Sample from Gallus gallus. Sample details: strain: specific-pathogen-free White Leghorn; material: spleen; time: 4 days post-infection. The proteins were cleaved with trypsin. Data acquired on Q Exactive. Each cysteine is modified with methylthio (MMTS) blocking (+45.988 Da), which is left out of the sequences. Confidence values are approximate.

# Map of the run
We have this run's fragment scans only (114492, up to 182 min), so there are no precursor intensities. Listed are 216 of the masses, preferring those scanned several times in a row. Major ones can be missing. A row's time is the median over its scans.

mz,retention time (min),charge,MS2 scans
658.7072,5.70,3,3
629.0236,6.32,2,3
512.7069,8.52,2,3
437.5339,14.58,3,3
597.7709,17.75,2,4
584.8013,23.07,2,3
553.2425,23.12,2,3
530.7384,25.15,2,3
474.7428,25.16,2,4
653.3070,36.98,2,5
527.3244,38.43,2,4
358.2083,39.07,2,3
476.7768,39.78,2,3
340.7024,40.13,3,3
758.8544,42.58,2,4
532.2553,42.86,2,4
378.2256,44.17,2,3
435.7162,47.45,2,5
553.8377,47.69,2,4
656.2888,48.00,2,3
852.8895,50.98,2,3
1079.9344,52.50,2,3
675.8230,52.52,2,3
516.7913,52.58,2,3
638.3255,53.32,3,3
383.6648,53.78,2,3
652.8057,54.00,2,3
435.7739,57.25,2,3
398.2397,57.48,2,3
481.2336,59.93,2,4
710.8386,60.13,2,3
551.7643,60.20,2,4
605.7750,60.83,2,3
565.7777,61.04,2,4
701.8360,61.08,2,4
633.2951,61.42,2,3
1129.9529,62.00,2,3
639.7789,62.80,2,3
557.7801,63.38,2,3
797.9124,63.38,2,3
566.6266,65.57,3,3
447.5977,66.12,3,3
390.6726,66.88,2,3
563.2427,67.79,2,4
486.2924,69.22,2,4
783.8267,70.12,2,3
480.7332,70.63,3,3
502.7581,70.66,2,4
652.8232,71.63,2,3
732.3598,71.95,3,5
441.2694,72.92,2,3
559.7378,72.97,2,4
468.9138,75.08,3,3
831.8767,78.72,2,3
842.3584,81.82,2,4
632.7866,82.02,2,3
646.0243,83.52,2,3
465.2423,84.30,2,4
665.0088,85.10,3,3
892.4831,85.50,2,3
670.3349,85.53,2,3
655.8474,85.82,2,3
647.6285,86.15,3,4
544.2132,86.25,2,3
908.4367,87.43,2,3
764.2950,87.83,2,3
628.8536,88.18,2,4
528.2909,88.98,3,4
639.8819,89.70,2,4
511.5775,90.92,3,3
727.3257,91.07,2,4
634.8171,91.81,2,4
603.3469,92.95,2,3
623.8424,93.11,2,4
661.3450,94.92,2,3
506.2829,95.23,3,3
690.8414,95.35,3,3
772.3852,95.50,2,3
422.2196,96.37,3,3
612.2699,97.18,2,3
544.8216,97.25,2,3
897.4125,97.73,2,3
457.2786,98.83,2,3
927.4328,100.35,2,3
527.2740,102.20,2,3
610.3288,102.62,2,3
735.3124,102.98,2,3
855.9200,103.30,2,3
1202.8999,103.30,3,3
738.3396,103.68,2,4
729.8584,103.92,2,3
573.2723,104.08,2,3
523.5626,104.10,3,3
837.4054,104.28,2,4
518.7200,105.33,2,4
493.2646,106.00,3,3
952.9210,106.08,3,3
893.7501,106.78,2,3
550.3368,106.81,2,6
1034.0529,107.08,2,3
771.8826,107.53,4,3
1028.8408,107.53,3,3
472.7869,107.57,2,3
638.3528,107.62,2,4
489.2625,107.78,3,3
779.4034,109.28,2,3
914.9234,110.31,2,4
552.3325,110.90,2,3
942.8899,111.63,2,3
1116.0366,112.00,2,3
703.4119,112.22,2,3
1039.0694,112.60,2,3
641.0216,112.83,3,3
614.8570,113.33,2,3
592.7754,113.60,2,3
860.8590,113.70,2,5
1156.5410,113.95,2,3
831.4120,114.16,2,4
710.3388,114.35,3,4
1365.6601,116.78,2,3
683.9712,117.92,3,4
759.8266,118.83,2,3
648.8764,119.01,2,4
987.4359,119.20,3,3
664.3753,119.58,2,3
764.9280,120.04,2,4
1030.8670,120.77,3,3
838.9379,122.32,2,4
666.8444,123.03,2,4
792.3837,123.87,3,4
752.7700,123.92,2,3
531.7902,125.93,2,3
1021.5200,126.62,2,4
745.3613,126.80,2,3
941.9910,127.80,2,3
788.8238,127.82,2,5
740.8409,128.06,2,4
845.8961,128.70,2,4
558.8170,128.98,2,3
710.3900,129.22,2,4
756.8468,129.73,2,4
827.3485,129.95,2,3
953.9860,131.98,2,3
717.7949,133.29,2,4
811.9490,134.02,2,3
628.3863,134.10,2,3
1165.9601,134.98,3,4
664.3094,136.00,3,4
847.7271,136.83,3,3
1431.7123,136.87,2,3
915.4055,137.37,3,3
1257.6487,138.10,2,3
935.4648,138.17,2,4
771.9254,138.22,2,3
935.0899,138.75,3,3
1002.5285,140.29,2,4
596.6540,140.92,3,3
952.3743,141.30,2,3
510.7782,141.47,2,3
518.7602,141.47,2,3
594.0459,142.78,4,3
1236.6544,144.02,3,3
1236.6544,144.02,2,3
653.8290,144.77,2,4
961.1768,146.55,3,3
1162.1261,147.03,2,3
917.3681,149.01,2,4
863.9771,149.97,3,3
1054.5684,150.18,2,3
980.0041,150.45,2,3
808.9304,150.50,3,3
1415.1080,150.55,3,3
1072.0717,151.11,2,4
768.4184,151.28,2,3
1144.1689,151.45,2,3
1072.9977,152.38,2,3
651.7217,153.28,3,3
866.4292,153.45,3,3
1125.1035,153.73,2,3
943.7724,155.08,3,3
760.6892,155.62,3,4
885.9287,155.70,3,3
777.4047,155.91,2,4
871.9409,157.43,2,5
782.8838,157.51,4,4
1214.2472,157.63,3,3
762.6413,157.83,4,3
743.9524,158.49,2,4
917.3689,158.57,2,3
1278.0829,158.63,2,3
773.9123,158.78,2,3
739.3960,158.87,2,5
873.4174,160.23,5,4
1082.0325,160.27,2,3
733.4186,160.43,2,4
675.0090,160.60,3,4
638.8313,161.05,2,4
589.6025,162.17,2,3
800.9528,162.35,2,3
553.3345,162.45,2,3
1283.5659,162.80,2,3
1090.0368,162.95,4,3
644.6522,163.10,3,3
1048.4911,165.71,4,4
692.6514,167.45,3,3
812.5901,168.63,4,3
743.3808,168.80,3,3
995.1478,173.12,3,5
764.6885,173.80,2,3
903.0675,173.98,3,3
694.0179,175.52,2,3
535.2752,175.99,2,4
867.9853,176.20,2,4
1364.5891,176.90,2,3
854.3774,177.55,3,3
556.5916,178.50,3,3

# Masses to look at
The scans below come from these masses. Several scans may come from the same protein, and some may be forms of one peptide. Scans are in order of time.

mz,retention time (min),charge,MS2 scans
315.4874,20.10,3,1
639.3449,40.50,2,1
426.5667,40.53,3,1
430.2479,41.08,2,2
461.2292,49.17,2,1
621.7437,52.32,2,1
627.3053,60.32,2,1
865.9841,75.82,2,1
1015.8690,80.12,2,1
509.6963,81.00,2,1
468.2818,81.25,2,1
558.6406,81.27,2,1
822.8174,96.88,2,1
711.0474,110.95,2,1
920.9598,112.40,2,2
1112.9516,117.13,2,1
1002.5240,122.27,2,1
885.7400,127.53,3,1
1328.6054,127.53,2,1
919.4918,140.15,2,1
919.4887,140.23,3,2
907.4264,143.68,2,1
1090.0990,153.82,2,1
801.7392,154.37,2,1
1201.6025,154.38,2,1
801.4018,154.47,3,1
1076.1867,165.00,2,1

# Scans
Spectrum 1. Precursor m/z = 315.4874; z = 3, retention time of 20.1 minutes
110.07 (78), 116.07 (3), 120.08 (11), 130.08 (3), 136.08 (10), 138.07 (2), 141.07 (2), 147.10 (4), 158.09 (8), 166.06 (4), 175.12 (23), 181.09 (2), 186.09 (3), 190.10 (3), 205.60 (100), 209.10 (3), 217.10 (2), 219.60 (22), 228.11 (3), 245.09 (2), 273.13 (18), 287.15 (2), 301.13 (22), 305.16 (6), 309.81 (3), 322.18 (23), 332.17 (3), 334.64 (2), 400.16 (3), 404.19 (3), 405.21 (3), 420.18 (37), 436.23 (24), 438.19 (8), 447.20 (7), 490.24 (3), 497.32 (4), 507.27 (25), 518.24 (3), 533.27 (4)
First choice: HYHANFR (confident, 99%)
From: Rho GTPase-activating protein 17 (ARHGAP17, A0A8V0Z535)
Peak annotations:
110.07 78 imm. H
116.07 3 ?
120.08 11 imm. F
130.08 3 ?
136.08 10 imm. Y
138.07 2 ?
141.07 2 ?
147.10 4 ?
158.09 8 y1-NH3
166.06 4 ?
175.12 23 y1
181.09 2 ?
186.09 3 int(AN)
190.10 3 ?
205.60 100 ?
209.10 3 int(HA)
217.10 2 ?
219.60 22 b3^2
228.11 3 ?
245.09 2 ?
273.13 18 a2
287.15 2 ?
301.13 22 b2
305.16 6 y2-NH3
309.81 3 p-NH3^3
322.18 23 y2
332.17 3 ?
334.64 2 ?
400.16 3 ?
404.19 3 y6^2
405.21 3 ?
420.18 37 b3-H2O
436.23 24 y3
438.19 8 b3
447.20 7 ?
490.24 3 y4-NH3
497.32 4 ?
507.27 25 y4
518.24 3 ?
533.27 4 ?

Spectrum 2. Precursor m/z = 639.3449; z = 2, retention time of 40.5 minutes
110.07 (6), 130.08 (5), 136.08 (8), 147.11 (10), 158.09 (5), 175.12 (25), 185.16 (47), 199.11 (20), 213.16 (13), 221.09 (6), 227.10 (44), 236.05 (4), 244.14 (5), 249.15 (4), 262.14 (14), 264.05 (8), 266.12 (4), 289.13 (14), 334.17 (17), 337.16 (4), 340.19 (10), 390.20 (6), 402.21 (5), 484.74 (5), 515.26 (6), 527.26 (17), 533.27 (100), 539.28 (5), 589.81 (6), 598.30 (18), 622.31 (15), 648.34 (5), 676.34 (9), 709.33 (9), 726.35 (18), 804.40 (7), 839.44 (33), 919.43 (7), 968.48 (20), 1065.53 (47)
First choice: VLPEIQAHQDK (confident, 99%)
From: Rho GTPase-activating protein 17 (ARHGAP17, A0A8V0Z535)
Peak annotations:
110.07 6 imm. H
130.08 5 ?
136.08 8 ?
147.11 10 y1
158.09 5 ?
175.12 25 ?
185.16 47 a2
199.11 20 int(PE-CO)
213.16 13 ?
221.09 6 ?
227.10 44 int(PE)
236.05 4 ?
244.14 5 ?
249.15 4 ?
262.14 14 y2
264.05 8 ?
266.12 4 ?
289.13 14 ?
334.17 17 ?
337.16 4 int(QAH)
340.19 10 int(LPE)
390.20 6 y3
402.21 5 ?
484.74 5 y8^2
515.26 6 ?
527.26 17 y4
533.27 100 y9^2
539.28 5 int(PEIQA)
589.81 6 y10^2
598.30 18 y5
622.31 15 ?
648.34 5 ?
676.34 9 int(PEIQAH)
709.33 9 y6-NH3
726.35 18 y6
804.40 7 ?
839.44 33 y7
919.43 7 ?
968.48 20 y8
1065.53 47 y9

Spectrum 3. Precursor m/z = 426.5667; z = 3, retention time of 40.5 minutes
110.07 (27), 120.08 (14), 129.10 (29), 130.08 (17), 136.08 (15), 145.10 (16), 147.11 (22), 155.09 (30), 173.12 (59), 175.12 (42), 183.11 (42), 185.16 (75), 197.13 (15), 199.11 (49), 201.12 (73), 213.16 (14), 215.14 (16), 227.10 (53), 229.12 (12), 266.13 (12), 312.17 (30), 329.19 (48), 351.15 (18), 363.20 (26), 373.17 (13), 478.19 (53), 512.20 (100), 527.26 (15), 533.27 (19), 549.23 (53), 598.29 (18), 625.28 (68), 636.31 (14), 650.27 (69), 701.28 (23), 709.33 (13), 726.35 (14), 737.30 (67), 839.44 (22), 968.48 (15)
The same neutral mass as scan 2, at another charge and at about the same time. Recurring here: that scan's y1, y4, y5, y6, y7, y8 and y9^2.
First choice: VLPEIQAHQDK (confident, 99%)
From: Rho GTPase-activating protein 17 (ARHGAP17, A0A8V0Z535)
Peak annotations:
110.07 27 imm. H
120.08 14 ?
129.10 29 ?
130.08 17 ?
136.08 15 ?
145.10 16 ?
147.11 22 y1
155.09 30 ?
173.12 59 ?
175.12 42 ?
183.11 42 ?
185.16 75 a2
197.13 15 ?
199.11 49 ?
201.12 73 ?
213.16 14 b2
215.14 16 ?
227.10 53 ?
229.12 12 ?
266.13 12 ?
312.17 30 ?
329.19 48 ?
351.15 18 ?
363.20 26 ?
373.17 13 y3-NH3
478.19 53 ?
512.20 100 ?
527.26 15 y4
533.27 19 y9^2
549.23 53 ?
598.29 18 y5
625.28 68 ?
636.31 14 ?
650.27 69 ?
701.28 23 ?
709.33 13 y6-NH3
726.35 14 y6
737.30 67 ?
839.44 22 y7
968.48 15 y8
Probably co-isolated: LSTACPGR (2+, m/z 425.70): y1 (175.12); b2 (201.12); y3 (329.19); y4 (478.19); y5 (549.23); y6 (650.27); y7 (737.30)

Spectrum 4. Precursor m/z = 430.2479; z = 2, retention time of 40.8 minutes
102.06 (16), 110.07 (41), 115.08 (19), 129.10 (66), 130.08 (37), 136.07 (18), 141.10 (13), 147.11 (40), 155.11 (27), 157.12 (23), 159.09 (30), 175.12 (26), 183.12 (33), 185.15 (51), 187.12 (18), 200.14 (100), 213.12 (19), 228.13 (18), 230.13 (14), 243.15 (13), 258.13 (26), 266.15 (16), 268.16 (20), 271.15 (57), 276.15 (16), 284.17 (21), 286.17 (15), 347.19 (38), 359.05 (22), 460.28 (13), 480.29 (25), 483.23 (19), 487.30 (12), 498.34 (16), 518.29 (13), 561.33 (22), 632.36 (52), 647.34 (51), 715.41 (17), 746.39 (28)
First choice: NLATIAEK (confident, 99%)
From: glutathione transferase (Q9W6J2)
Peak annotations:
102.06 16 imm. E
110.07 41 ?
115.08 19 ?
129.10 66 ?
130.08 37 ?
136.07 18 ?
141.10 13 ?
147.11 40 y1
155.11 27 ?
157.12 23 ?
159.09 30 ?
175.12 26 ?
183.12 33 ?
185.15 51 ?
187.12 18 ?
200.14 100 a2
213.12 19 ?
228.13 18 b2
230.13 14 ?
243.15 13 ?
258.13 26 ?
266.15 16 ?
268.16 20 ?
271.15 57 ?
276.15 16 y2
284.17 21 ?
286.17 15 ?
347.19 38 y3
359.05 22 ?
460.28 13 y4
480.29 25 ?
483.23 19 ?
487.30 12 ?
498.34 16 ?
518.29 13 ?
561.33 22 y5
632.36 52 y6
647.34 51 ?
715.41 17 ?
746.39 28 ?

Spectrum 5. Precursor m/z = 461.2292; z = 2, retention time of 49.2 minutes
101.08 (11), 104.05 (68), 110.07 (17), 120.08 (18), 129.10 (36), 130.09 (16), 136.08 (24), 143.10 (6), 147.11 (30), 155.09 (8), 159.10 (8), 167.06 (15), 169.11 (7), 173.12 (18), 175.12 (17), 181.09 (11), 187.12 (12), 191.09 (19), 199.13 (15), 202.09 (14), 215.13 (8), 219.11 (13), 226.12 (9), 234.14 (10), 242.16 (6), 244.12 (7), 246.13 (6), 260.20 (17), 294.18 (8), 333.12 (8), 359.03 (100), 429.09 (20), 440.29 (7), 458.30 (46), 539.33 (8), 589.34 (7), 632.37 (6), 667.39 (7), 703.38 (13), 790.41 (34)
First choice: MSNMPTIK (confident, 99%)
From: glutathione transferase (Q9W6J2)
Peak annotations:
101.08 11 ?
104.05 68 imm. M
110.07 17 ?
120.08 18 ?
129.10 36 ?
130.09 16 y1-NH3
136.08 24 ?
143.10 6 ?
147.11 30 y1
155.09 8 ?
159.10 8 ?
167.06 15 ?
169.11 7 ?
173.12 18 ?
175.12 17 ?
181.09 11 ?
187.12 12 ?
191.09 19 a2
199.13 15 ?
202.09 14 ?
215.13 8 ?
219.11 13 ?
226.12 9 ?
234.14 10 ?
242.16 6 ?
244.12 7 ?
246.13 6 ?
260.20 17 y2
294.18 8 ?
333.12 8 b3
359.03 100 ?
429.09 20 ?
440.29 7 y4-H2O
458.30 46 y4
539.33 8 ?
589.34 7 y5
632.37 6 ?
667.39 7 ?
703.38 13 y6
790.41 34 y7

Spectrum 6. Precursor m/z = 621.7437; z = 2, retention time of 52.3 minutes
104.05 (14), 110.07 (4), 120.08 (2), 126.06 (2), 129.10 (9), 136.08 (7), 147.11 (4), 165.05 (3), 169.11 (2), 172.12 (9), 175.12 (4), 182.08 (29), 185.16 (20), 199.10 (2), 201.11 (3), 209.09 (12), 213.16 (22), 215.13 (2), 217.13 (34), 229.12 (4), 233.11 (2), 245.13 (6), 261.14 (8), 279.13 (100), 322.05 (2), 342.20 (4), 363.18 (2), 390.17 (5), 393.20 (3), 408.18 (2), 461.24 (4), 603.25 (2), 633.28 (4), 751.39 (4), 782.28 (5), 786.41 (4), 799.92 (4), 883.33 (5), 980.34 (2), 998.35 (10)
First choice: MLDTCGDAENK (confident, 99%)
From: Rho GTPase-activating protein 17 (ARHGAP17, A0A8V0Z535)
Peak annotations:
104.05 14 imm. M
110.07 4 ?
120.08 2 ?
126.06 2 ?
129.10 9 y1-H2O
136.08 7 ?
147.11 4 y1
165.05 3 ?
169.11 2 ?
172.12 9 ?
175.12 4 ?
182.08 29 ?
185.16 20 ?
199.10 2 ?
201.11 3 ?
209.09 12 ?
213.16 22 ?
215.13 2 ?
217.13 34 a2
229.12 4 ?
233.11 2 ?
245.13 6 b2
261.14 8 ?
279.13 100 ?
322.05 2 int(CGD)
342.20 4 ?
363.18 2 ?
390.17 5 ?
393.20 3 ?
408.18 2 ?
461.24 4 y4
603.25 2 ?
633.28 4 y6
751.39 4 ?
782.28 5 y7
786.41 4 ?
799.92 4 ?
883.33 5 y8
980.34 2 y9-H2O
998.35 10 y9

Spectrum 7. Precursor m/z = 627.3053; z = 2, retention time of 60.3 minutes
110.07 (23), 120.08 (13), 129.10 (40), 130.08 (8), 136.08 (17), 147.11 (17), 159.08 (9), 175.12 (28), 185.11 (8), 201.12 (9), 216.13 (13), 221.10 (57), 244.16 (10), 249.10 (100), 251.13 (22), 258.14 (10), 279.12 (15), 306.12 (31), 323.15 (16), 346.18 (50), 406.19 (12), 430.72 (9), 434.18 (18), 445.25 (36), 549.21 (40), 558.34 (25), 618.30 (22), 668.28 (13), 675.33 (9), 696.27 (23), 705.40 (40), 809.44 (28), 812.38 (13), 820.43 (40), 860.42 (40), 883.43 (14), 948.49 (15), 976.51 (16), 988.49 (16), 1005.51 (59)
First choice: (-17.03)-QHGQDFLVGNR (confident, 99%)
From: glutathione transferase (Q9W6J2)
Peak annotations:
110.07 23 imm. H
120.08 13 imm. F
129.10 40 ?
130.08 8 ?
136.08 17 ?
147.11 17 ?
159.08 9 ?
175.12 28 y1
185.11 8 ?
201.12 9 ?
216.13 13 ?
221.10 57 a2
244.16 10 ?
249.10 100 ?
251.13 22 ?
258.14 10 ?
279.12 15 ?
306.12 31 b3
323.15 16 int(HGQ)
346.18 50 y3
406.19 12 a4
430.72 9 ?
434.18 18 b4
445.25 36 y4
549.21 40 b5
558.34 25 y5
618.30 22 p-H2O^2
668.28 13 a6
675.33 9 ?
696.27 23 b6
705.40 40 y6
809.44 28 ?
812.38 13 ?
820.43 40 y7
860.42 40 ?
883.43 14 ?
948.49 15 y8
976.51 16 ?
988.49 16 y9-NH3
1005.51 59 y9

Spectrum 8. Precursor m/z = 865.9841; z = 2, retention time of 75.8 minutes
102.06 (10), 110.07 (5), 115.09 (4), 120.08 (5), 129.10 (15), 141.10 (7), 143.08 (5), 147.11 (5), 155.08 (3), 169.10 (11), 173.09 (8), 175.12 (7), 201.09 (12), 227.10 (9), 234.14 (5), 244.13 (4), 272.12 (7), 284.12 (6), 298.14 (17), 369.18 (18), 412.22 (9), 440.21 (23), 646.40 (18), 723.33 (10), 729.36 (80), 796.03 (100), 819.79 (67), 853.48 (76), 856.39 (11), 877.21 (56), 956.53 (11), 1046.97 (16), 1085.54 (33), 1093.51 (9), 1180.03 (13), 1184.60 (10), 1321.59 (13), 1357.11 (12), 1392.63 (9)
First choice: none found

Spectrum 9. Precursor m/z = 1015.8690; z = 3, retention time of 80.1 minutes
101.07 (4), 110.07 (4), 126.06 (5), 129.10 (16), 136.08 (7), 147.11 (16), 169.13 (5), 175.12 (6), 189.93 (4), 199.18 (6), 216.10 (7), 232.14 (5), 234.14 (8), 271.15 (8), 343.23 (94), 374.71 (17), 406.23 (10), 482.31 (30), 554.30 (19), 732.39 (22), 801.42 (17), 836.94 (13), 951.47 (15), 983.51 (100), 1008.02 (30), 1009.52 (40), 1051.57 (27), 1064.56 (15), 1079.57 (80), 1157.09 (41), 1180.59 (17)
First choice: NRPSVPPPPHPPSQLAGDGIIANPTQTASK isolated at M+1 (fairly confident, 90%)
From: Rho GTPase-activating protein 17 (ARHGAP17, A0A8V0Z535)
Peak annotations:
101.07 4 imm. Q
110.07 4 imm. H
126.06 5 ?
129.10 16 y1-H2O
136.08 7 ?
147.11 16 y1
169.13 5 ?
175.12 6 ?
189.93 4 ?
199.18 6 ?
216.10 7 int(SQ)
232.14 5 ?
234.14 8 y2
271.15 8 b2
343.23 94 ?
374.71 17 b7^2
406.23 10 y4
482.31 30 ?
554.30 19 b5
732.39 22 y7
801.42 17 b15^2
836.94 13 b16^2
951.47 15 b19^2
983.51 100 y20^2
1008.02 30 b20^2
1009.52 40 p-H2O^3
1051.57 27 a10
1064.56 15 b21^2
1079.57 80 b10
1157.09 41 b23^2
1180.59 17 ?

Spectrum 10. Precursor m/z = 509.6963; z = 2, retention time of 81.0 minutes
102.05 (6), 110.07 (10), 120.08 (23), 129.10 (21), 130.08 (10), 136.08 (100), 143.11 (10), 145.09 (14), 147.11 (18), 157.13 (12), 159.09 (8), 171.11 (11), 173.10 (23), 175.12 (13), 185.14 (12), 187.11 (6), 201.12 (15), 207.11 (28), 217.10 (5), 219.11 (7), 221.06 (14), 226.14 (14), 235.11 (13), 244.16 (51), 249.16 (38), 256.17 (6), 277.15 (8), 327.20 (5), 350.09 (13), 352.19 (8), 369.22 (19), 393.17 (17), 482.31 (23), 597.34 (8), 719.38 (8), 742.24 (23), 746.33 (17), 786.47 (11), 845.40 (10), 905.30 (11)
First choice: IYCAECPK (confident, 99%)
From: Four and a half LIM domains protein 1 (FHL1, A0A8V0YQA1)
Peak annotations:
102.05 6 imm. E
110.07 10 ?
120.08 23 ?
129.10 21 ?
130.08 10 ?
136.08 100 imm. Y
143.11 10 ?
145.09 14 ?
147.11 18 y1
157.13 12 ?
159.09 8 ?
171.11 11 ?
173.10 23 ?
175.12 13 ?
185.14 12 ?
187.11 6 ?
201.12 15 ?
207.11 28 ?
217.10 5 ?
219.11 7 ?
221.06 14 ?
226.14 14 ?
235.11 13 ?
244.16 51 y2
249.16 38 a2
256.17 6 ?
277.15 8 b2
327.20 5 ?
350.09 13 ?
352.19 8 ?
369.22 19 ?
393.17 17 y3
482.31 23 ?
597.34 8 ?
719.38 8 ?
742.24 23 y6
746.33 17 ?
786.47 11 ?
845.40 10 ?
905.30 11 y7

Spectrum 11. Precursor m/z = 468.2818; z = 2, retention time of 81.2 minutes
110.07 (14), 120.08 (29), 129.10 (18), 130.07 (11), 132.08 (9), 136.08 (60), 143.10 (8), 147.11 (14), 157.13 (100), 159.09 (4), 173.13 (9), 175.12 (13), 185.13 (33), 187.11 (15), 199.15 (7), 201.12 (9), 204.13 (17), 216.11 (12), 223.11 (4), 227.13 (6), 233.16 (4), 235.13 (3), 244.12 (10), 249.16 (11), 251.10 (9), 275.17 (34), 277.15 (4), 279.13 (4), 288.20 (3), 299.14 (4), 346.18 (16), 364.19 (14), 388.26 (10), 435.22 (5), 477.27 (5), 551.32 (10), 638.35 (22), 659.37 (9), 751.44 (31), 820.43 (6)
First choice: AILSYIAGK (confident, 99%)
From: glutathione transferase (Q9W6J2)
Peak annotations:
110.07 14 ?
120.08 29 ?
129.10 18 y1-H2O
130.07 11 ?
132.08 9 ?
136.08 60 imm. Y
143.10 8 ?
147.11 14 y1
157.13 100 a2
159.09 4 ?
173.13 9 int(LS-CO)
175.12 13 ?
185.13 33 ?
187.11 15 y2-NH3
199.15 7 ?
201.12 9 int(LS)
204.13 17 y2
216.11 12 ?
223.11 4 int(SY-CO)
227.13 6 ?
233.16 4 ?
235.13 3 ?
244.12 10 ?
249.16 11 ?
251.10 9 int(SY)
275.17 34 y3
277.15 4 ?
279.13 4 ?
288.20 3 ?
299.14 4 ?
346.18 16 int(LSY-H2O)
364.19 14 int(LSY)
388.26 10 y4
435.22 5 int(SYIA)
477.27 5 int(ILSY)
551.32 10 y5
638.35 22 y6
659.37 9 ?
751.44 31 y7
820.43 6 ?

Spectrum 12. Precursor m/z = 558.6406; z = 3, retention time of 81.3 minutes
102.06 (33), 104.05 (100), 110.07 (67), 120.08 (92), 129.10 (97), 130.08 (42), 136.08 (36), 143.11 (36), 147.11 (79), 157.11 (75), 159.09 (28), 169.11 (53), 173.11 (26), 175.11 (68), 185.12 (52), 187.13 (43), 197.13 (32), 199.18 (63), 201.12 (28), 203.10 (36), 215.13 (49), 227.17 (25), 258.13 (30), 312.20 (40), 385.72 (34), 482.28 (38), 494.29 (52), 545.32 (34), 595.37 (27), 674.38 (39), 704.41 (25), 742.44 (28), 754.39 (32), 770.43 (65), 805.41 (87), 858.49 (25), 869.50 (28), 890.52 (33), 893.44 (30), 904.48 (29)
First choice: KRPVSMAVMEGDLLK (fairly confident, 90%)
From: Rho GTPase-activating protein 17 (ARHGAP17, A0A8V0Z535)
Peak annotations:
102.06 33 ?
104.05 100 imm. M
110.07 67 ?
120.08 92 ?
129.10 97 ?
130.08 42 ?
136.08 36 ?
143.11 36 ?
147.11 79 y1
157.11 75 ?
159.09 28 ?
169.11 53 ?
173.11 26 ?
175.11 68 ?
185.12 52 ?
187.13 43 ?
197.13 32 ?
199.18 63 ?
201.12 28 ?
203.10 36 ?
215.13 49 ?
227.17 25 ?
258.13 30 ?
312.20 40 ?
385.72 34 b7^2
482.28 38 ?
494.29 52 ?
545.32 34 y5
595.37 27 ?
674.38 39 y6
704.41 25 ?
742.44 28 a7
754.39 32 ?
770.43 65 b7
805.41 87 y7
858.49 25 ?
869.50 28 b8
890.52 33 ?
893.44 30 ?
904.48 29 y8

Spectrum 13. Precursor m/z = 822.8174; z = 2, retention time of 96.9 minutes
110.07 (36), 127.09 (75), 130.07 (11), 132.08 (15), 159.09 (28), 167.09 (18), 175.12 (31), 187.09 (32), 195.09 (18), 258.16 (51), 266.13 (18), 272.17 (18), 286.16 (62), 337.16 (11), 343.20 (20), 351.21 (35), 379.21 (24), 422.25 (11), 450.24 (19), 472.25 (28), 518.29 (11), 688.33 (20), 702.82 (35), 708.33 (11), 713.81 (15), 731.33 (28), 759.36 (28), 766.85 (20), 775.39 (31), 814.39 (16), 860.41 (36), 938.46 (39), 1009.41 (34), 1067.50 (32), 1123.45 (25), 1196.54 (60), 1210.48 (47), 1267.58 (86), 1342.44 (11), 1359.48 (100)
First choice: VWCSNCTATDEAPR (confident, 99%)
From: Four and a half LIM domains protein 1 (FHL1, A0A8V0YQA1)
Peak annotations:
110.07 36 ?
127.09 75 ?
130.07 11 ?
132.08 15 ?
159.09 28 imm. W
167.09 18 ?
175.12 31 y1
187.09 32 ?
195.09 18 ?
258.16 51 a2
266.13 18 ?
272.17 18 y2
286.16 62 b2
337.16 11 ?
343.20 20 ?
351.21 35 ?
379.21 24 ?
422.25 11 ?
450.24 19 ?
472.25 28 y4
518.29 11 ?
688.33 20 y6
702.82 35 ?
708.33 11 ?
713.81 15 ?
731.33 28 ?
759.36 28 y7
766.85 20 ?
775.39 31 ?
814.39 16 ?
860.41 36 y8
938.46 39 ?
1009.41 34 y9
1067.50 32 ?
1123.45 25 y10
1196.54 60 ?
1210.48 47 y11
1267.58 86 ?
1342.44 11 y12-NH3
1359.48 100 y12
Probably co-isolated: IAGHAEEYGAETLER (2+, m/z 823.39): b4 (379.21); y4 (518.29); y7 (775.39); y8 (938.46); y9 (1067.50); y10 (1196.54); y11 (1267.58)

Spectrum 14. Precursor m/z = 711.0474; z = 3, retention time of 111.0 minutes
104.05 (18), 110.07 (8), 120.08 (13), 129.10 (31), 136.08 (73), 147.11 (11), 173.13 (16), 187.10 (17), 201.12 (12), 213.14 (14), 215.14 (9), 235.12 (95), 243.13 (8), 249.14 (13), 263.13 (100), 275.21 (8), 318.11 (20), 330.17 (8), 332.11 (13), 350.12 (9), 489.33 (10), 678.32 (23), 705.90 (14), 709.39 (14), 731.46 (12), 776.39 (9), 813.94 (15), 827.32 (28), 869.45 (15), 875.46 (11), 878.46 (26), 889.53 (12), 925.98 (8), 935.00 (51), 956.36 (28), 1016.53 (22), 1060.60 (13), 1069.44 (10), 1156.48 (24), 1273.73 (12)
First choice: VYIESEHNVDTLLETLKK (confident, 99%)
From: Copper transport protein ATOX1 (A0A8V0YNQ4)
Peak annotations:
104.05 18 ?
110.07 8 imm. H
120.08 13 ?
129.10 31 y1-H2O
136.08 73 imm. Y
147.11 11 y1
173.13 16 ?
187.10 17 ?
201.12 12 ?
213.14 14 ?
215.14 9 ?
235.12 95 ?
243.13 8 ?
249.14 13 ?
263.13 100 ?
275.21 8 y2
318.11 20 ?
330.17 8 int(IES)
332.11 13 ?
350.12 9 ?
489.33 10 ?
678.32 23 ?
705.90 14 y12^2
709.39 14 ?
731.46 12 y6
776.39 9 ?
813.94 15 y14^2
827.32 28 ?
869.45 15 y15-H2O^2
875.46 11 ?
878.46 26 y15^2
889.53 12 ?
925.98 8 y16-H2O^2
935.00 51 y16^2
956.36 28 ?
1016.53 22 y17^2
1060.60 13 ?
1069.44 10 ?
1156.48 24 ?
1273.73 12 y11

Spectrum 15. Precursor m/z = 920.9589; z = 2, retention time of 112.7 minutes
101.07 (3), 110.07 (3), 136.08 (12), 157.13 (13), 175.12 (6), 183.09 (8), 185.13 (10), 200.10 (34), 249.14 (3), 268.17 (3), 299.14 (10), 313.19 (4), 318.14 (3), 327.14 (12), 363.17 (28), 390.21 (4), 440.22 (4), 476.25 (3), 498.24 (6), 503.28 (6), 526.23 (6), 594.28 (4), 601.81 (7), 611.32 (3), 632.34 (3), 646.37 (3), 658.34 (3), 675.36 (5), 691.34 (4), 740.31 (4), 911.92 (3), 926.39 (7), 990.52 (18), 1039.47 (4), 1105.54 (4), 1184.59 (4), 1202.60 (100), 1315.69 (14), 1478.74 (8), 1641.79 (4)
First choice: AQYYLPDGSTIEIGSAR (confident, 99%)
From: ARP1 actin-related A, centractin alpha (ACTR1A, A0A8V0Z7A0)
Peak annotations:
101.07 3 imm. Q
110.07 3 ?
136.08 12 imm. Y
157.13 13 ?
175.12 6 y1
183.09 8 ?
185.13 10 ?
200.10 34 b2
249.14 3 ?
268.17 3 ?
299.14 10 int(YY-CO)
313.19 4 ?
318.14 3 ?
327.14 12 int(YY)
363.17 28 b3
390.21 4 y4
440.22 4 int(YYL)
476.25 3 ?
498.24 6 a4
503.28 6 ?
526.23 6 b4
594.28 4 ?
601.81 7 y12^2
611.32 3 ?
632.34 3 y6
646.37 3 ?
658.34 3 y13^2
675.36 5 ?
691.34 4 ?
740.31 4 ?
911.92 3 ?
926.39 7 ?
990.52 18 y10
1039.47 4 ?
1105.54 4 y11
1184.59 4 y12-H2O
1202.60 100 y12
1315.69 14 y13
1478.74 8 y14
1641.79 4 ?

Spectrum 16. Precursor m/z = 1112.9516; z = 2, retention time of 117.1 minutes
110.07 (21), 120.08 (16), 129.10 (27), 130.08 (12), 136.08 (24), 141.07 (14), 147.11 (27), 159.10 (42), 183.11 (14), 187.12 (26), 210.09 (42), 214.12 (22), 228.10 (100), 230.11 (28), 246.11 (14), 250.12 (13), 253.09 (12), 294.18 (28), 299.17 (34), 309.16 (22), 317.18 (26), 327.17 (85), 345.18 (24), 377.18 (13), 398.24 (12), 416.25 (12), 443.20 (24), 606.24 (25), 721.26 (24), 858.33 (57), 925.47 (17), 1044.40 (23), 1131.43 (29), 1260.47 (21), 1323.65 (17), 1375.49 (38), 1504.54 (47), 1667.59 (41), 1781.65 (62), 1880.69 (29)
First choice: GTSVVNYEDESWHDYCFK (confident, 99%)
From: Four and a half LIM domains protein 1 (FHL1, A0A8V0YQA1)
Peak annotations:
110.07 21 imm. H
120.08 16 imm. F
129.10 27 y1-H2O
130.08 12 y1-NH3
136.08 24 imm. Y
141.07 14 b2-H2O
147.11 27 y1
159.10 42 ?
183.11 14 ?
187.12 26 ?
210.09 42 ?
214.12 22 int(VN)
228.10 100 ?
230.11 28 ?
246.11 14 b3
250.12 13 ?
253.09 12 int(HD)
294.18 28 y2
299.17 34 ?
309.16 22 ?
317.18 26 ?
327.17 85 b4-H2O
345.18 24 b4
377.18 13 ?
398.24 12 ?
416.25 12 ?
443.20 24 ?
606.24 25 y4
721.26 24 y5
858.33 57 y6
925.47 17 ?
1044.40 23 y7
1131.43 29 y8
1260.47 21 y9
1323.65 17 ?
1375.49 38 y10
1504.54 47 y11
1667.59 41 y12
1781.65 62 y13
1880.69 29 y14

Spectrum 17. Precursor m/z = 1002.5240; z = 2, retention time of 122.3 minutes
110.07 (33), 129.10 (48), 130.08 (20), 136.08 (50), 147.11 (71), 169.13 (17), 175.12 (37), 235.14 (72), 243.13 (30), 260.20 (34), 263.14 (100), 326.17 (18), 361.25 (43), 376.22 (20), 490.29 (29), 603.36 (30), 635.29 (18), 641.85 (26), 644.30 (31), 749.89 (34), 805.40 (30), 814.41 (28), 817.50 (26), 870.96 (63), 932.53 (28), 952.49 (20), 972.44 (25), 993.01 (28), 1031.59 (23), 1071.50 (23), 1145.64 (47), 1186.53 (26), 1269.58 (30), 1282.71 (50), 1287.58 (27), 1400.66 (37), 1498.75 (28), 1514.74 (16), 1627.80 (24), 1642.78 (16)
First choice: VYIESEHNVDTLLETLK isolated at M+1 (confident, 99%)
From: Copper transport protein ATOX1 (A0A8V0YNQ4)
Peak annotations:
110.07 33 imm. H
129.10 48 y1-H2O
130.08 20 ?
136.08 50 imm. Y
147.11 71 ?
169.13 17 ?
175.12 37 ?
235.14 72 a2
243.13 30 int(IE)
260.20 34 y2
263.14 100 b2
326.17 18 ?
361.25 43 y3
376.22 20 b3
490.29 29 y4
603.36 30 ?
635.29 18 b11-H2O^2
641.85 26 y11^2
644.30 31 b11^2
749.89 34 y13^2
805.40 30 y14-H2O^2
814.41 28 y14^2
817.50 26 y7
870.96 63 y15^2
932.53 28 y8
952.49 20 y16^2
972.44 25 b8
993.01 28 p-H2O^2
1031.59 23 y9
1071.50 23 b9
1145.64 47 y10
1186.53 26 b10
1269.58 30 b11-H2O
1282.71 50 y11
1287.58 27 b11
1400.66 37 b12
1498.75 28 y13
1514.74 16 ?
1627.80 24 y14
1642.78 16 b14

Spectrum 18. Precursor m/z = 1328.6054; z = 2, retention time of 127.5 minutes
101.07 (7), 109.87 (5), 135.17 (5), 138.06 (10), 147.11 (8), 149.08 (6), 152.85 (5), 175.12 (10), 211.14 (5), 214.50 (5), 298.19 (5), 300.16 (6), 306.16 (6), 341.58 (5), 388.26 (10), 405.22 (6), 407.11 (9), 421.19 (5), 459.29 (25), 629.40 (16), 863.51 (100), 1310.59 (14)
First choice: AALDCSTSQLDEFYSDPHAVAGALK isolated at M+1 (tentative, 60%)
From: Rho GTPase-activating protein 17 (ARHGAP17, A0A8V0Z535), if the peptide is right
Peak annotations:
101.07 7 imm. Q
109.87 5 ?
135.17 5 ?
138.06 10 ?
147.11 8 y1
149.08 6 ?
152.85 5 ?
175.12 10 ?
211.14 5 ?
214.50 5 ?
298.19 5 ?
300.16 6 int(ALD)
306.16 6 int(PHA)
341.58 5 ?
388.26 10 y4
405.22 6 int(PHAV)
407.11 9 ?
421.19 5 ?
459.29 25 y5
629.40 16 y7
863.51 100 y9
1310.59 14 ?

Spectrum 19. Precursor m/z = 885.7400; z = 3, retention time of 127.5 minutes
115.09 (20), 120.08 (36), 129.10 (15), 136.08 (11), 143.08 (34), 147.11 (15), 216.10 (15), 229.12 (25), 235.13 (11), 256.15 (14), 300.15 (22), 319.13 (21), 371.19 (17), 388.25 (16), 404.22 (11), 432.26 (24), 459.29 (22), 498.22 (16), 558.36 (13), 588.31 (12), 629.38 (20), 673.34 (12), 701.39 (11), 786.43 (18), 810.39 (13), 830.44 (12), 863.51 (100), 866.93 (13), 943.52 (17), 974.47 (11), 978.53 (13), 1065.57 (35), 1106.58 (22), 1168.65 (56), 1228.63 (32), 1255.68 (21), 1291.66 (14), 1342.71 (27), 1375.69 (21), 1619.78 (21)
First choice: AALDCSTSQLDEFYSDPHAVAGALK (confident, 99%)
From: Rho GTPase-activating protein 17 (ARHGAP17, A0A8V0Z535)
Peak annotations:
115.09 20 a2
120.08 36 imm. F
129.10 15 ?
136.08 11 imm. Y
143.08 34 b2
147.11 15 y1
216.10 15 int(SQ)
229.12 25 int(LD)
235.13 11 ?
256.15 14 ?
300.15 22 int(ALD)
319.13 21 ?
371.19 17 b4
388.25 16 y4
404.22 11 ?
432.26 24 y9^2
459.29 22 y5
498.22 16 ?
558.36 13 y6
588.31 12 ?
629.38 20 ?
673.34 12 ?
701.39 11 ?
786.43 18 ?
810.39 13 y15^2
830.44 12 ?
863.51 100 y9
866.93 13 y16^2
943.52 17 ?
974.47 11 y18^2
978.53 13 y10
1065.57 35 y11
1106.58 22 ?
1168.65 56 ?
1228.63 32 y12
1255.68 21 ?
1291.66 14 ?
1342.71 27 ?
1375.69 21 y13
1619.78 21 y15
Probably co-isolated: DSFQNAYLELGGLGER (2+, m/z 884.93): y8 (830.44); y9 (943.52); y10 (1106.58); y12 (1291.66)

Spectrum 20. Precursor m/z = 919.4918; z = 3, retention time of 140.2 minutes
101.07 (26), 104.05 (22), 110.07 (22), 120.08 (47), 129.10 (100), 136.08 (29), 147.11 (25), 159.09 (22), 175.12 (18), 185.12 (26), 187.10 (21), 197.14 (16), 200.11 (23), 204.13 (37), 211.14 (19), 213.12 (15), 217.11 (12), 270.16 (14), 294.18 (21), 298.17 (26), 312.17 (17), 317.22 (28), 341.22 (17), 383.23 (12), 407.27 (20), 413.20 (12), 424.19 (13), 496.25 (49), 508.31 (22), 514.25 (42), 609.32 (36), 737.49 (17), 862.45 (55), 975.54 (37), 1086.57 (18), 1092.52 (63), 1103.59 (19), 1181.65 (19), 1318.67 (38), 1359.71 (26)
First choice: KLPLTALAQNMQEGSAQLSDETLLGK (fairly confident, 90%)
From: Rho GTPase-activating protein 17 (ARHGAP17, A0A8V0Z535)
Peak annotations:
101.07 26 imm. Q
104.05 22 imm. M
110.07 22 ?
120.08 47 ?
129.10 100 y1-H2O
136.08 29 ?
147.11 25 y1
159.09 22 ?
175.12 18 ?
185.12 26 ?
187.10 21 ?
197.14 16 ?
200.11 23 ?
204.13 37 y2
211.14 19 ?
213.12 15 ?
217.11 12 ?
270.16 14 ?
294.18 21 ?
298.17 26 ?
312.17 17 ?
317.22 28 y3
341.22 17 ?
383.23 12 int(PLTA)
407.27 20 ?
413.20 12 ?
424.19 13 ?
496.25 49 ?
508.31 22 ?
514.25 42 ?
609.32 36 ?
737.49 17 b7
862.45 55 y8
975.54 37 y9
1086.57 18 y10-NH3
1092.52 63 ?
1103.59 19 y10
1181.65 19 b11
1318.67 38 y13
1359.71 26 ?

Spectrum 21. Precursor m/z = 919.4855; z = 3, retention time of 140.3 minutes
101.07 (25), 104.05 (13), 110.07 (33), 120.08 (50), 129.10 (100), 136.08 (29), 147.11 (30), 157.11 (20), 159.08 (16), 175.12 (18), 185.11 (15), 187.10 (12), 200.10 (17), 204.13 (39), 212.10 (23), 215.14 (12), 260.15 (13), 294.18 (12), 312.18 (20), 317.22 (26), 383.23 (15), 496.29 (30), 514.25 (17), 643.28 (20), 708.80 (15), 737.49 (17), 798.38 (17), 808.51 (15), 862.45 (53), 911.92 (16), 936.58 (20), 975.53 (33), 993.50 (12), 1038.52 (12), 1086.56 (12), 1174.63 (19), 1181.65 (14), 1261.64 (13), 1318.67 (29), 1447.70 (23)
Same precursor as scan 20 and at about the same time. The peaks in common include scan 20's b7, b11, y1, y2, y3, y8, y9 and y13.
First choice: KLPLTALAQNMQEGSAQLSDETLLGK (fairly confident, 90%)
From: Rho GTPase-activating protein 17 (ARHGAP17, A0A8V0Z535)
Peak annotations:
101.07 25 imm. Q
104.05 13 imm. M
110.07 33 ?
120.08 50 ?
129.10 100 y1-H2O
136.08 29 ?
147.11 30 y1
157.11 20 ?
159.08 16 ?
175.12 18 ?
185.11 15 ?
187.10 12 y2-NH3
200.10 17 ?
204.13 39 y2
212.10 23 ?
215.14 12 ?
260.15 13 ?
294.18 12 ?
312.18 20 ?
317.22 26 y3
383.23 15 int(PLTA)
496.29 30 ?
514.25 17 ?
643.28 20 ?
708.80 15 ?
737.49 17 b7
798.38 17 ?
808.51 15 b8
862.45 53 y8
911.92 16 ?
936.58 20 b9
975.53 33 y9
993.50 12 ?
1038.52 12 ?
1086.56 12 y10-NH3
1174.63 19 y11
1181.65 14 b11
1261.64 13 y12
1318.67 29 y13
1447.70 23 y14

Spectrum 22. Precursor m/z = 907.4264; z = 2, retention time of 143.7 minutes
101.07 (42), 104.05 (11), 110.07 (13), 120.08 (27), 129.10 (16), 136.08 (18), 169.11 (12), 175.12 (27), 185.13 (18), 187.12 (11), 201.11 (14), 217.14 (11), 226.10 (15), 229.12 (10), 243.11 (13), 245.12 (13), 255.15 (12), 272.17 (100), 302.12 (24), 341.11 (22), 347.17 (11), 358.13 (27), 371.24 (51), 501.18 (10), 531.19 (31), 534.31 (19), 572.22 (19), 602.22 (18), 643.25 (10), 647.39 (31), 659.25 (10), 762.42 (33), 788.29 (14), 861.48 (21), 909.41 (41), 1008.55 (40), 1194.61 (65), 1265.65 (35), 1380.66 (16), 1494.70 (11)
First choice: not identified

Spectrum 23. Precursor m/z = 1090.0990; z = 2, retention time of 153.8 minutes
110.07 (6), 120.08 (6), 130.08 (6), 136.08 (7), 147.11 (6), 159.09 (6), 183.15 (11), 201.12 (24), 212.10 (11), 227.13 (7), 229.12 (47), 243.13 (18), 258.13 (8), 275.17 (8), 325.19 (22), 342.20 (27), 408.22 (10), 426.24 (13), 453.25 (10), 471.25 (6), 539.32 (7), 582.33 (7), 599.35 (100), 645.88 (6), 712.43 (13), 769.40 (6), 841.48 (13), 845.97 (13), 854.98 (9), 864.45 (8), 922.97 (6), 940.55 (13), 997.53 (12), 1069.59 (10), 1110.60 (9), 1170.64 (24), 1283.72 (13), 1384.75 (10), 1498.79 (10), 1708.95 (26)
First choice: DILEPLNTLTEVEIPNIQK (confident, 99%)
From: Rho GTPase-activating protein 17 (ARHGAP17, A0A8V0Z535)
Peak annotations:
110.07 6 ?
120.08 6 ?
130.08 6 ?
136.08 7 ?
147.11 6 y1
159.09 6 ?
183.15 11 ?
201.12 24 a2
212.10 11 int(PN)
227.13 7 ?
229.12 47 b2
243.13 18 int(LE)
258.13 8 ?
275.17 8 y2
325.19 22 int(PLN)
342.20 27 b3
408.22 10 ?
426.24 13 int(PLNT)
453.25 10 int(PNIQ)
471.25 6 b4
539.32 7 int(PLNTL)
582.33 7 y5-NH3
599.35 100 y5
645.88 6 ?
712.43 13 y6
769.40 6 ?
841.48 13 y7
845.97 13 y15-H2O^2
854.98 9 y15^2
864.45 8 ?
922.97 6 ?
940.55 13 y8
997.53 12 ?
1069.59 10 y9
1110.60 9 b10
1170.64 24 y10
1283.72 13 y11
1384.75 10 y12
1498.79 10 y13
1708.95 26 y15

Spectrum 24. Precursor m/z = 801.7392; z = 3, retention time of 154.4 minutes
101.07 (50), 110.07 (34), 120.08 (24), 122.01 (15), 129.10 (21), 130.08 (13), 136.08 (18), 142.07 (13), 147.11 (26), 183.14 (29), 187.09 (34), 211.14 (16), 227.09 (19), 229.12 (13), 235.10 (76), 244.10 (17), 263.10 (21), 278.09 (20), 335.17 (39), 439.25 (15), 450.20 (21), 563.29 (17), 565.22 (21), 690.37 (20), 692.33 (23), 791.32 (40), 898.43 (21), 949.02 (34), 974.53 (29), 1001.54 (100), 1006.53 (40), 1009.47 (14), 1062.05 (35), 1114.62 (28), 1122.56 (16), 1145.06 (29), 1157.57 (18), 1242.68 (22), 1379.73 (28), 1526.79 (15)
First choice: LCQDGSLLFHQLPLVEIDGMK isolated at M+1 (confident, 99%)
From: glutathione transferase (Q9W6J2)
Peak annotations:
101.07 50 imm. Q
110.07 34 imm. H
120.08 24 imm. F
122.01 15 ?
129.10 21 ?
130.08 13 ?
136.08 18 ?
142.07 13 ?
147.11 26 y1
183.14 29 ?
187.09 34 ?
211.14 16 int(LP)
227.09 19 ?
229.12 13 int(VE)
235.10 76 a2
244.10 17 ?
263.10 21 ?
278.09 20 ?
335.17 39 y3
439.25 15 ?
450.20 21 y4
563.29 17 y5
565.22 21 ?
690.37 20 y12^2
692.33 23 y6
791.32 40 ?
898.43 21 ?
949.02 34 y17^2
974.53 29 ?
1001.54 100 y9
1006.53 40 y18^2
1009.47 14 ?
1062.05 35 y19-NH3^2
1114.62 28 y10
1122.56 16 ?
1145.06 29 y20^2
1157.57 18 ?
1242.68 22 y11
1379.73 28 y12
1526.79 15 ?

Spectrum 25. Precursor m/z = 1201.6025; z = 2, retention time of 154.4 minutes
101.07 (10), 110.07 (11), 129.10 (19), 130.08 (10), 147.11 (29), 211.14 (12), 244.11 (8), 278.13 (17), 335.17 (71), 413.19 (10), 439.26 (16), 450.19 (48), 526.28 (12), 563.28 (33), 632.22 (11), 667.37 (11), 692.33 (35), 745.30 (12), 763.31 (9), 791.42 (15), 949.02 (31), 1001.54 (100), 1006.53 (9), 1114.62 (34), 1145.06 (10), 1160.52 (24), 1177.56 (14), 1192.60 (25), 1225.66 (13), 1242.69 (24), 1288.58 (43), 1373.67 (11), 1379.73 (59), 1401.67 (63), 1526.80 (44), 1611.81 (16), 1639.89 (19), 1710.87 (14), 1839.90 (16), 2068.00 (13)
First choice: LCQDGSLLFHQLPLVEIDGMK (confident, 99%)
From: glutathione transferase (Q9W6J2)
Peak annotations:
101.07 10 imm. Q
110.07 11 imm. H
129.10 19 y1-H2O
130.08 10 y1-NH3
147.11 29 y1
211.14 12 int(LP)
244.11 8 ?
278.13 17 ?
335.17 71 y3
413.19 10 int(FHQ)
439.26 16 int(PLVE)
450.19 48 ?
526.28 12 int(LFHQ)
563.28 33 y5
632.22 11 b6-H2O
667.37 11 int(PLVEID)
692.33 35 y6
745.30 12 b7-H2O
763.31 9 b7
791.42 15 ?
949.02 31 y17^2
1001.54 100 y9
1006.53 9 y18^2
1114.62 34 y10
1145.06 10 y20^2
1160.52 24 b10
1177.56 14 ?
1192.60 25 p-H2O^2
1225.66 13 y11-NH3
1242.69 24 y11
1288.58 43 b11
1373.67 11 a12
1379.73 59 y12
1401.67 63 b12
1526.80 44 y13
1611.81 16 b14
1639.89 19 y14
1710.87 14 b15
1839.90 16 b16
2068.00 13 b18

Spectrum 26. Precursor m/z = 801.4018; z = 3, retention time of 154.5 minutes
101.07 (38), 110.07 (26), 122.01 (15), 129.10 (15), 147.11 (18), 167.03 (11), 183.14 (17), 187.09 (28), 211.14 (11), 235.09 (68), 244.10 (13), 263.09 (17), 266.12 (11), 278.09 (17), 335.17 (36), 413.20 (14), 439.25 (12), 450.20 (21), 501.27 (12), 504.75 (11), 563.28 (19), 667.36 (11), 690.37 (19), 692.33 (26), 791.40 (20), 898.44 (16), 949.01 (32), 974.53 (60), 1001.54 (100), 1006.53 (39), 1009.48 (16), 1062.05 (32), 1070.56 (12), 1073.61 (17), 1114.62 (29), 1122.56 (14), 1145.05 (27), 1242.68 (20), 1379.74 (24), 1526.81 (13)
The same neutral mass as scan 25, in a different charge state and at about the same time. Recurring here: that scan's y9, y10, y11, y12, y13, y17^2, y18^2 and y20^2.
First choice: LCQDGSLLFHQLPLVEIDGMK (confident, 99%)
From: glutathione transferase (Q9W6J2)
Peak annotations:
101.07 38 imm. Q
110.07 26 imm. H
122.01 15 ?
129.10 15 ?
147.11 18 y1
167.03 11 ?
183.14 17 ?
187.09 28 ?
211.14 11 int(LP)
235.09 68 a2
244.10 13 ?
263.09 17 b2
266.12 11 int(HQ)
278.09 17 ?
335.17 36 y3
413.20 14 ?
439.25 12 ?
450.20 21 y4
501.27 12 y9^2
504.75 11 ?
563.28 19 y5
667.36 11 ?
690.37 19 y12^2
692.33 26 y6
791.40 20 y7
898.44 16 ?
949.01 32 y17^2
974.53 60 ?
1001.54 100 y9
1006.53 39 y18^2
1009.48 16 ?
1062.05 32 y19-NH3^2
1070.56 12 y19^2
1073.61 17 ?
1114.62 29 y10
1122.56 14 ?
1145.05 27 y20^2
1242.68 20 y11
1379.74 24 y12
1526.81 13 y13

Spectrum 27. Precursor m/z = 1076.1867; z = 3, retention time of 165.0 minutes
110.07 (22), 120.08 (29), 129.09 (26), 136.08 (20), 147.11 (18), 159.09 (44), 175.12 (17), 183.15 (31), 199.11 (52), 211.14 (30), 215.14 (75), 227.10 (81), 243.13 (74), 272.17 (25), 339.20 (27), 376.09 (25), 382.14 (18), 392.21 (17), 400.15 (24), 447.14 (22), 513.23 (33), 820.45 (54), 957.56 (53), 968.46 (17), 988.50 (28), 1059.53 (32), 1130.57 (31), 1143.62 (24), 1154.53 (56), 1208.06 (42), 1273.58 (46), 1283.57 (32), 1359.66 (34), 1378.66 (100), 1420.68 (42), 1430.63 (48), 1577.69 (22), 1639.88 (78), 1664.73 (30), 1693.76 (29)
First choice: ELPEPLMTYALYEEWTQAANIQDQDKK isolated at M+2 (fairly confident, 90%)
From: Rho GTPase-activating protein 17 (ARHGAP17, A0A8V0Z535)
Peak annotations:
110.07 22 ?
120.08 29 ?
129.09 26 ?
136.08 20 imm. Y
147.11 18 y1
159.09 44 imm. W
175.12 17 ?
183.15 31 ?
199.11 52 ?
211.14 30 ?
215.14 75 a2
227.10 81 ?
243.13 74 b2
272.17 25 ?
339.20 27 ?
376.09 25 ?
382.14 18 ?
392.21 17 ?
400.15 24 ?
447.14 22 ?
513.23 33 ?
820.45 54 ?
957.56 53 ?
968.46 17 ?
988.50 28 y8
1059.53 32 y9
1130.57 31 y10
1143.62 24 ?
1154.53 56 ?
1208.06 42 y20^2
1273.58 46 y21^2
1283.57 32 ?
1359.66 34 y12
1378.66 100 y23^2
1420.68 42 ?
1430.63 48 ?
1577.69 22 ?
1639.88 78 ?
1664.73 30 ?
1693.76 29 ?

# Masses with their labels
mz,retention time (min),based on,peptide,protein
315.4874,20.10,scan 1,HYHANFR,ARHGAP17
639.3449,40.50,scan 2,VLPEIQAHQDK,ARHGAP17
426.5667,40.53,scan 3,VLPEIQAHQDK,ARHGAP17
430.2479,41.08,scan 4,NLATIAEK,glutathione transferase (Q9W6J2)
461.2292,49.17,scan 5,MSNMPTIK,glutathione transferase (Q9W6J2)
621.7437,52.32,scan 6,MLDTCGDAENK,ARHGAP17
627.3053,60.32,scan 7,(-17.03)-QHGQDFLVGNR,glutathione transferase (Q9W6J2)
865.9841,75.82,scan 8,unknown,-
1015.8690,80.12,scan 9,NRPSVPPPPHPPSQLAGDGIIANPTQTASK isolated at M+1,ARHGAP17
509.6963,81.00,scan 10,IYCAECPK,FHL1
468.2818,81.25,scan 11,AILSYIAGK,glutathione transferase (Q9W6J2)
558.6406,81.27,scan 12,KRPVSMAVMEGDLLK,ARHGAP17
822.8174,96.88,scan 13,VWCSNCTATDEAPR,FHL1
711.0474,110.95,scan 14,VYIESEHNVDTLLETLKK,Copper transport protein ATOX1 (A0A8V0YNQ4)
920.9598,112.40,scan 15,AQYYLPDGSTIEIGSAR,ACTR1A
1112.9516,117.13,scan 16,GTSVVNYEDESWHDYCFK,FHL1
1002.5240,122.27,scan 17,VYIESEHNVDTLLETLK isolated at M+1,Copper transport protein ATOX1 (A0A8V0YNQ4)
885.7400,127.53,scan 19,AALDCSTSQLDEFYSDPHAVAGALK,ARHGAP17
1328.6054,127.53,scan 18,AALDCSTSQLDEFYSDPHAVAGALK isolated at M+1 (uncertain),"ARHGAP17, if the peptide is right"
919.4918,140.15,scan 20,KLPLTALAQNMQEGSAQLSDETLLGK,ARHGAP17
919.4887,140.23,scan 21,KLPLTALAQNMQEGSAQLSDETLLGK,ARHGAP17
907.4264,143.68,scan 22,unknown,-
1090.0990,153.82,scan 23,DILEPLNTLTEVEIPNIQK,ARHGAP17
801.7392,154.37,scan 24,LCQDGSLLFHQLPLVEIDGMK isolated at M+1,glutathione transferase (Q9W6J2)
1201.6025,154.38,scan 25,LCQDGSLLFHQLPLVEIDGMK,glutathione transferase (Q9W6J2)
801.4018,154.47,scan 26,LCQDGSLLFHQLPLVEIDGMK,glutathione transferase (Q9W6J2)
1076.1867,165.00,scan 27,ELPEPLMTYALYEEWTQAANIQDQDKK isolated at M+2,ARHGAP17

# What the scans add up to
- Scans 1, 2, 3, 6, 9, 12, 19, 20, 21, 23 and 27: 9 peptides of Rho GTPase-activating protein 17 (ARHGAP17, A0A8V0Z535). These scans cover residues 68-104, 119-137, 234-244, 302-326, 331-357, 371-377, 481-495 and 806-835 of its 881 residues. Scan 18 may belong here too.
- Scans 4, 5, 7, 11, 24, 25 and 26: 5 peptides of glutathione transferase (Q9W6J2). These scans cover residues 44-64, 70-78, 120-127, 142-152 and 188-195 of its 223 residues.
- Scans 10, 13 and 16: 3 peptides of Four and a half LIM domains protein 1 (FHL1, A0A8V0YQA1). These scans cover residues 199-212, 346-363 and 383-390 of its 392 residues.
- Scans 14 and 17: 2 peptides of Copper transport protein ATOX1 (A0A8V0YNQ4). These scans cover residues 52-69 of its 83 residues.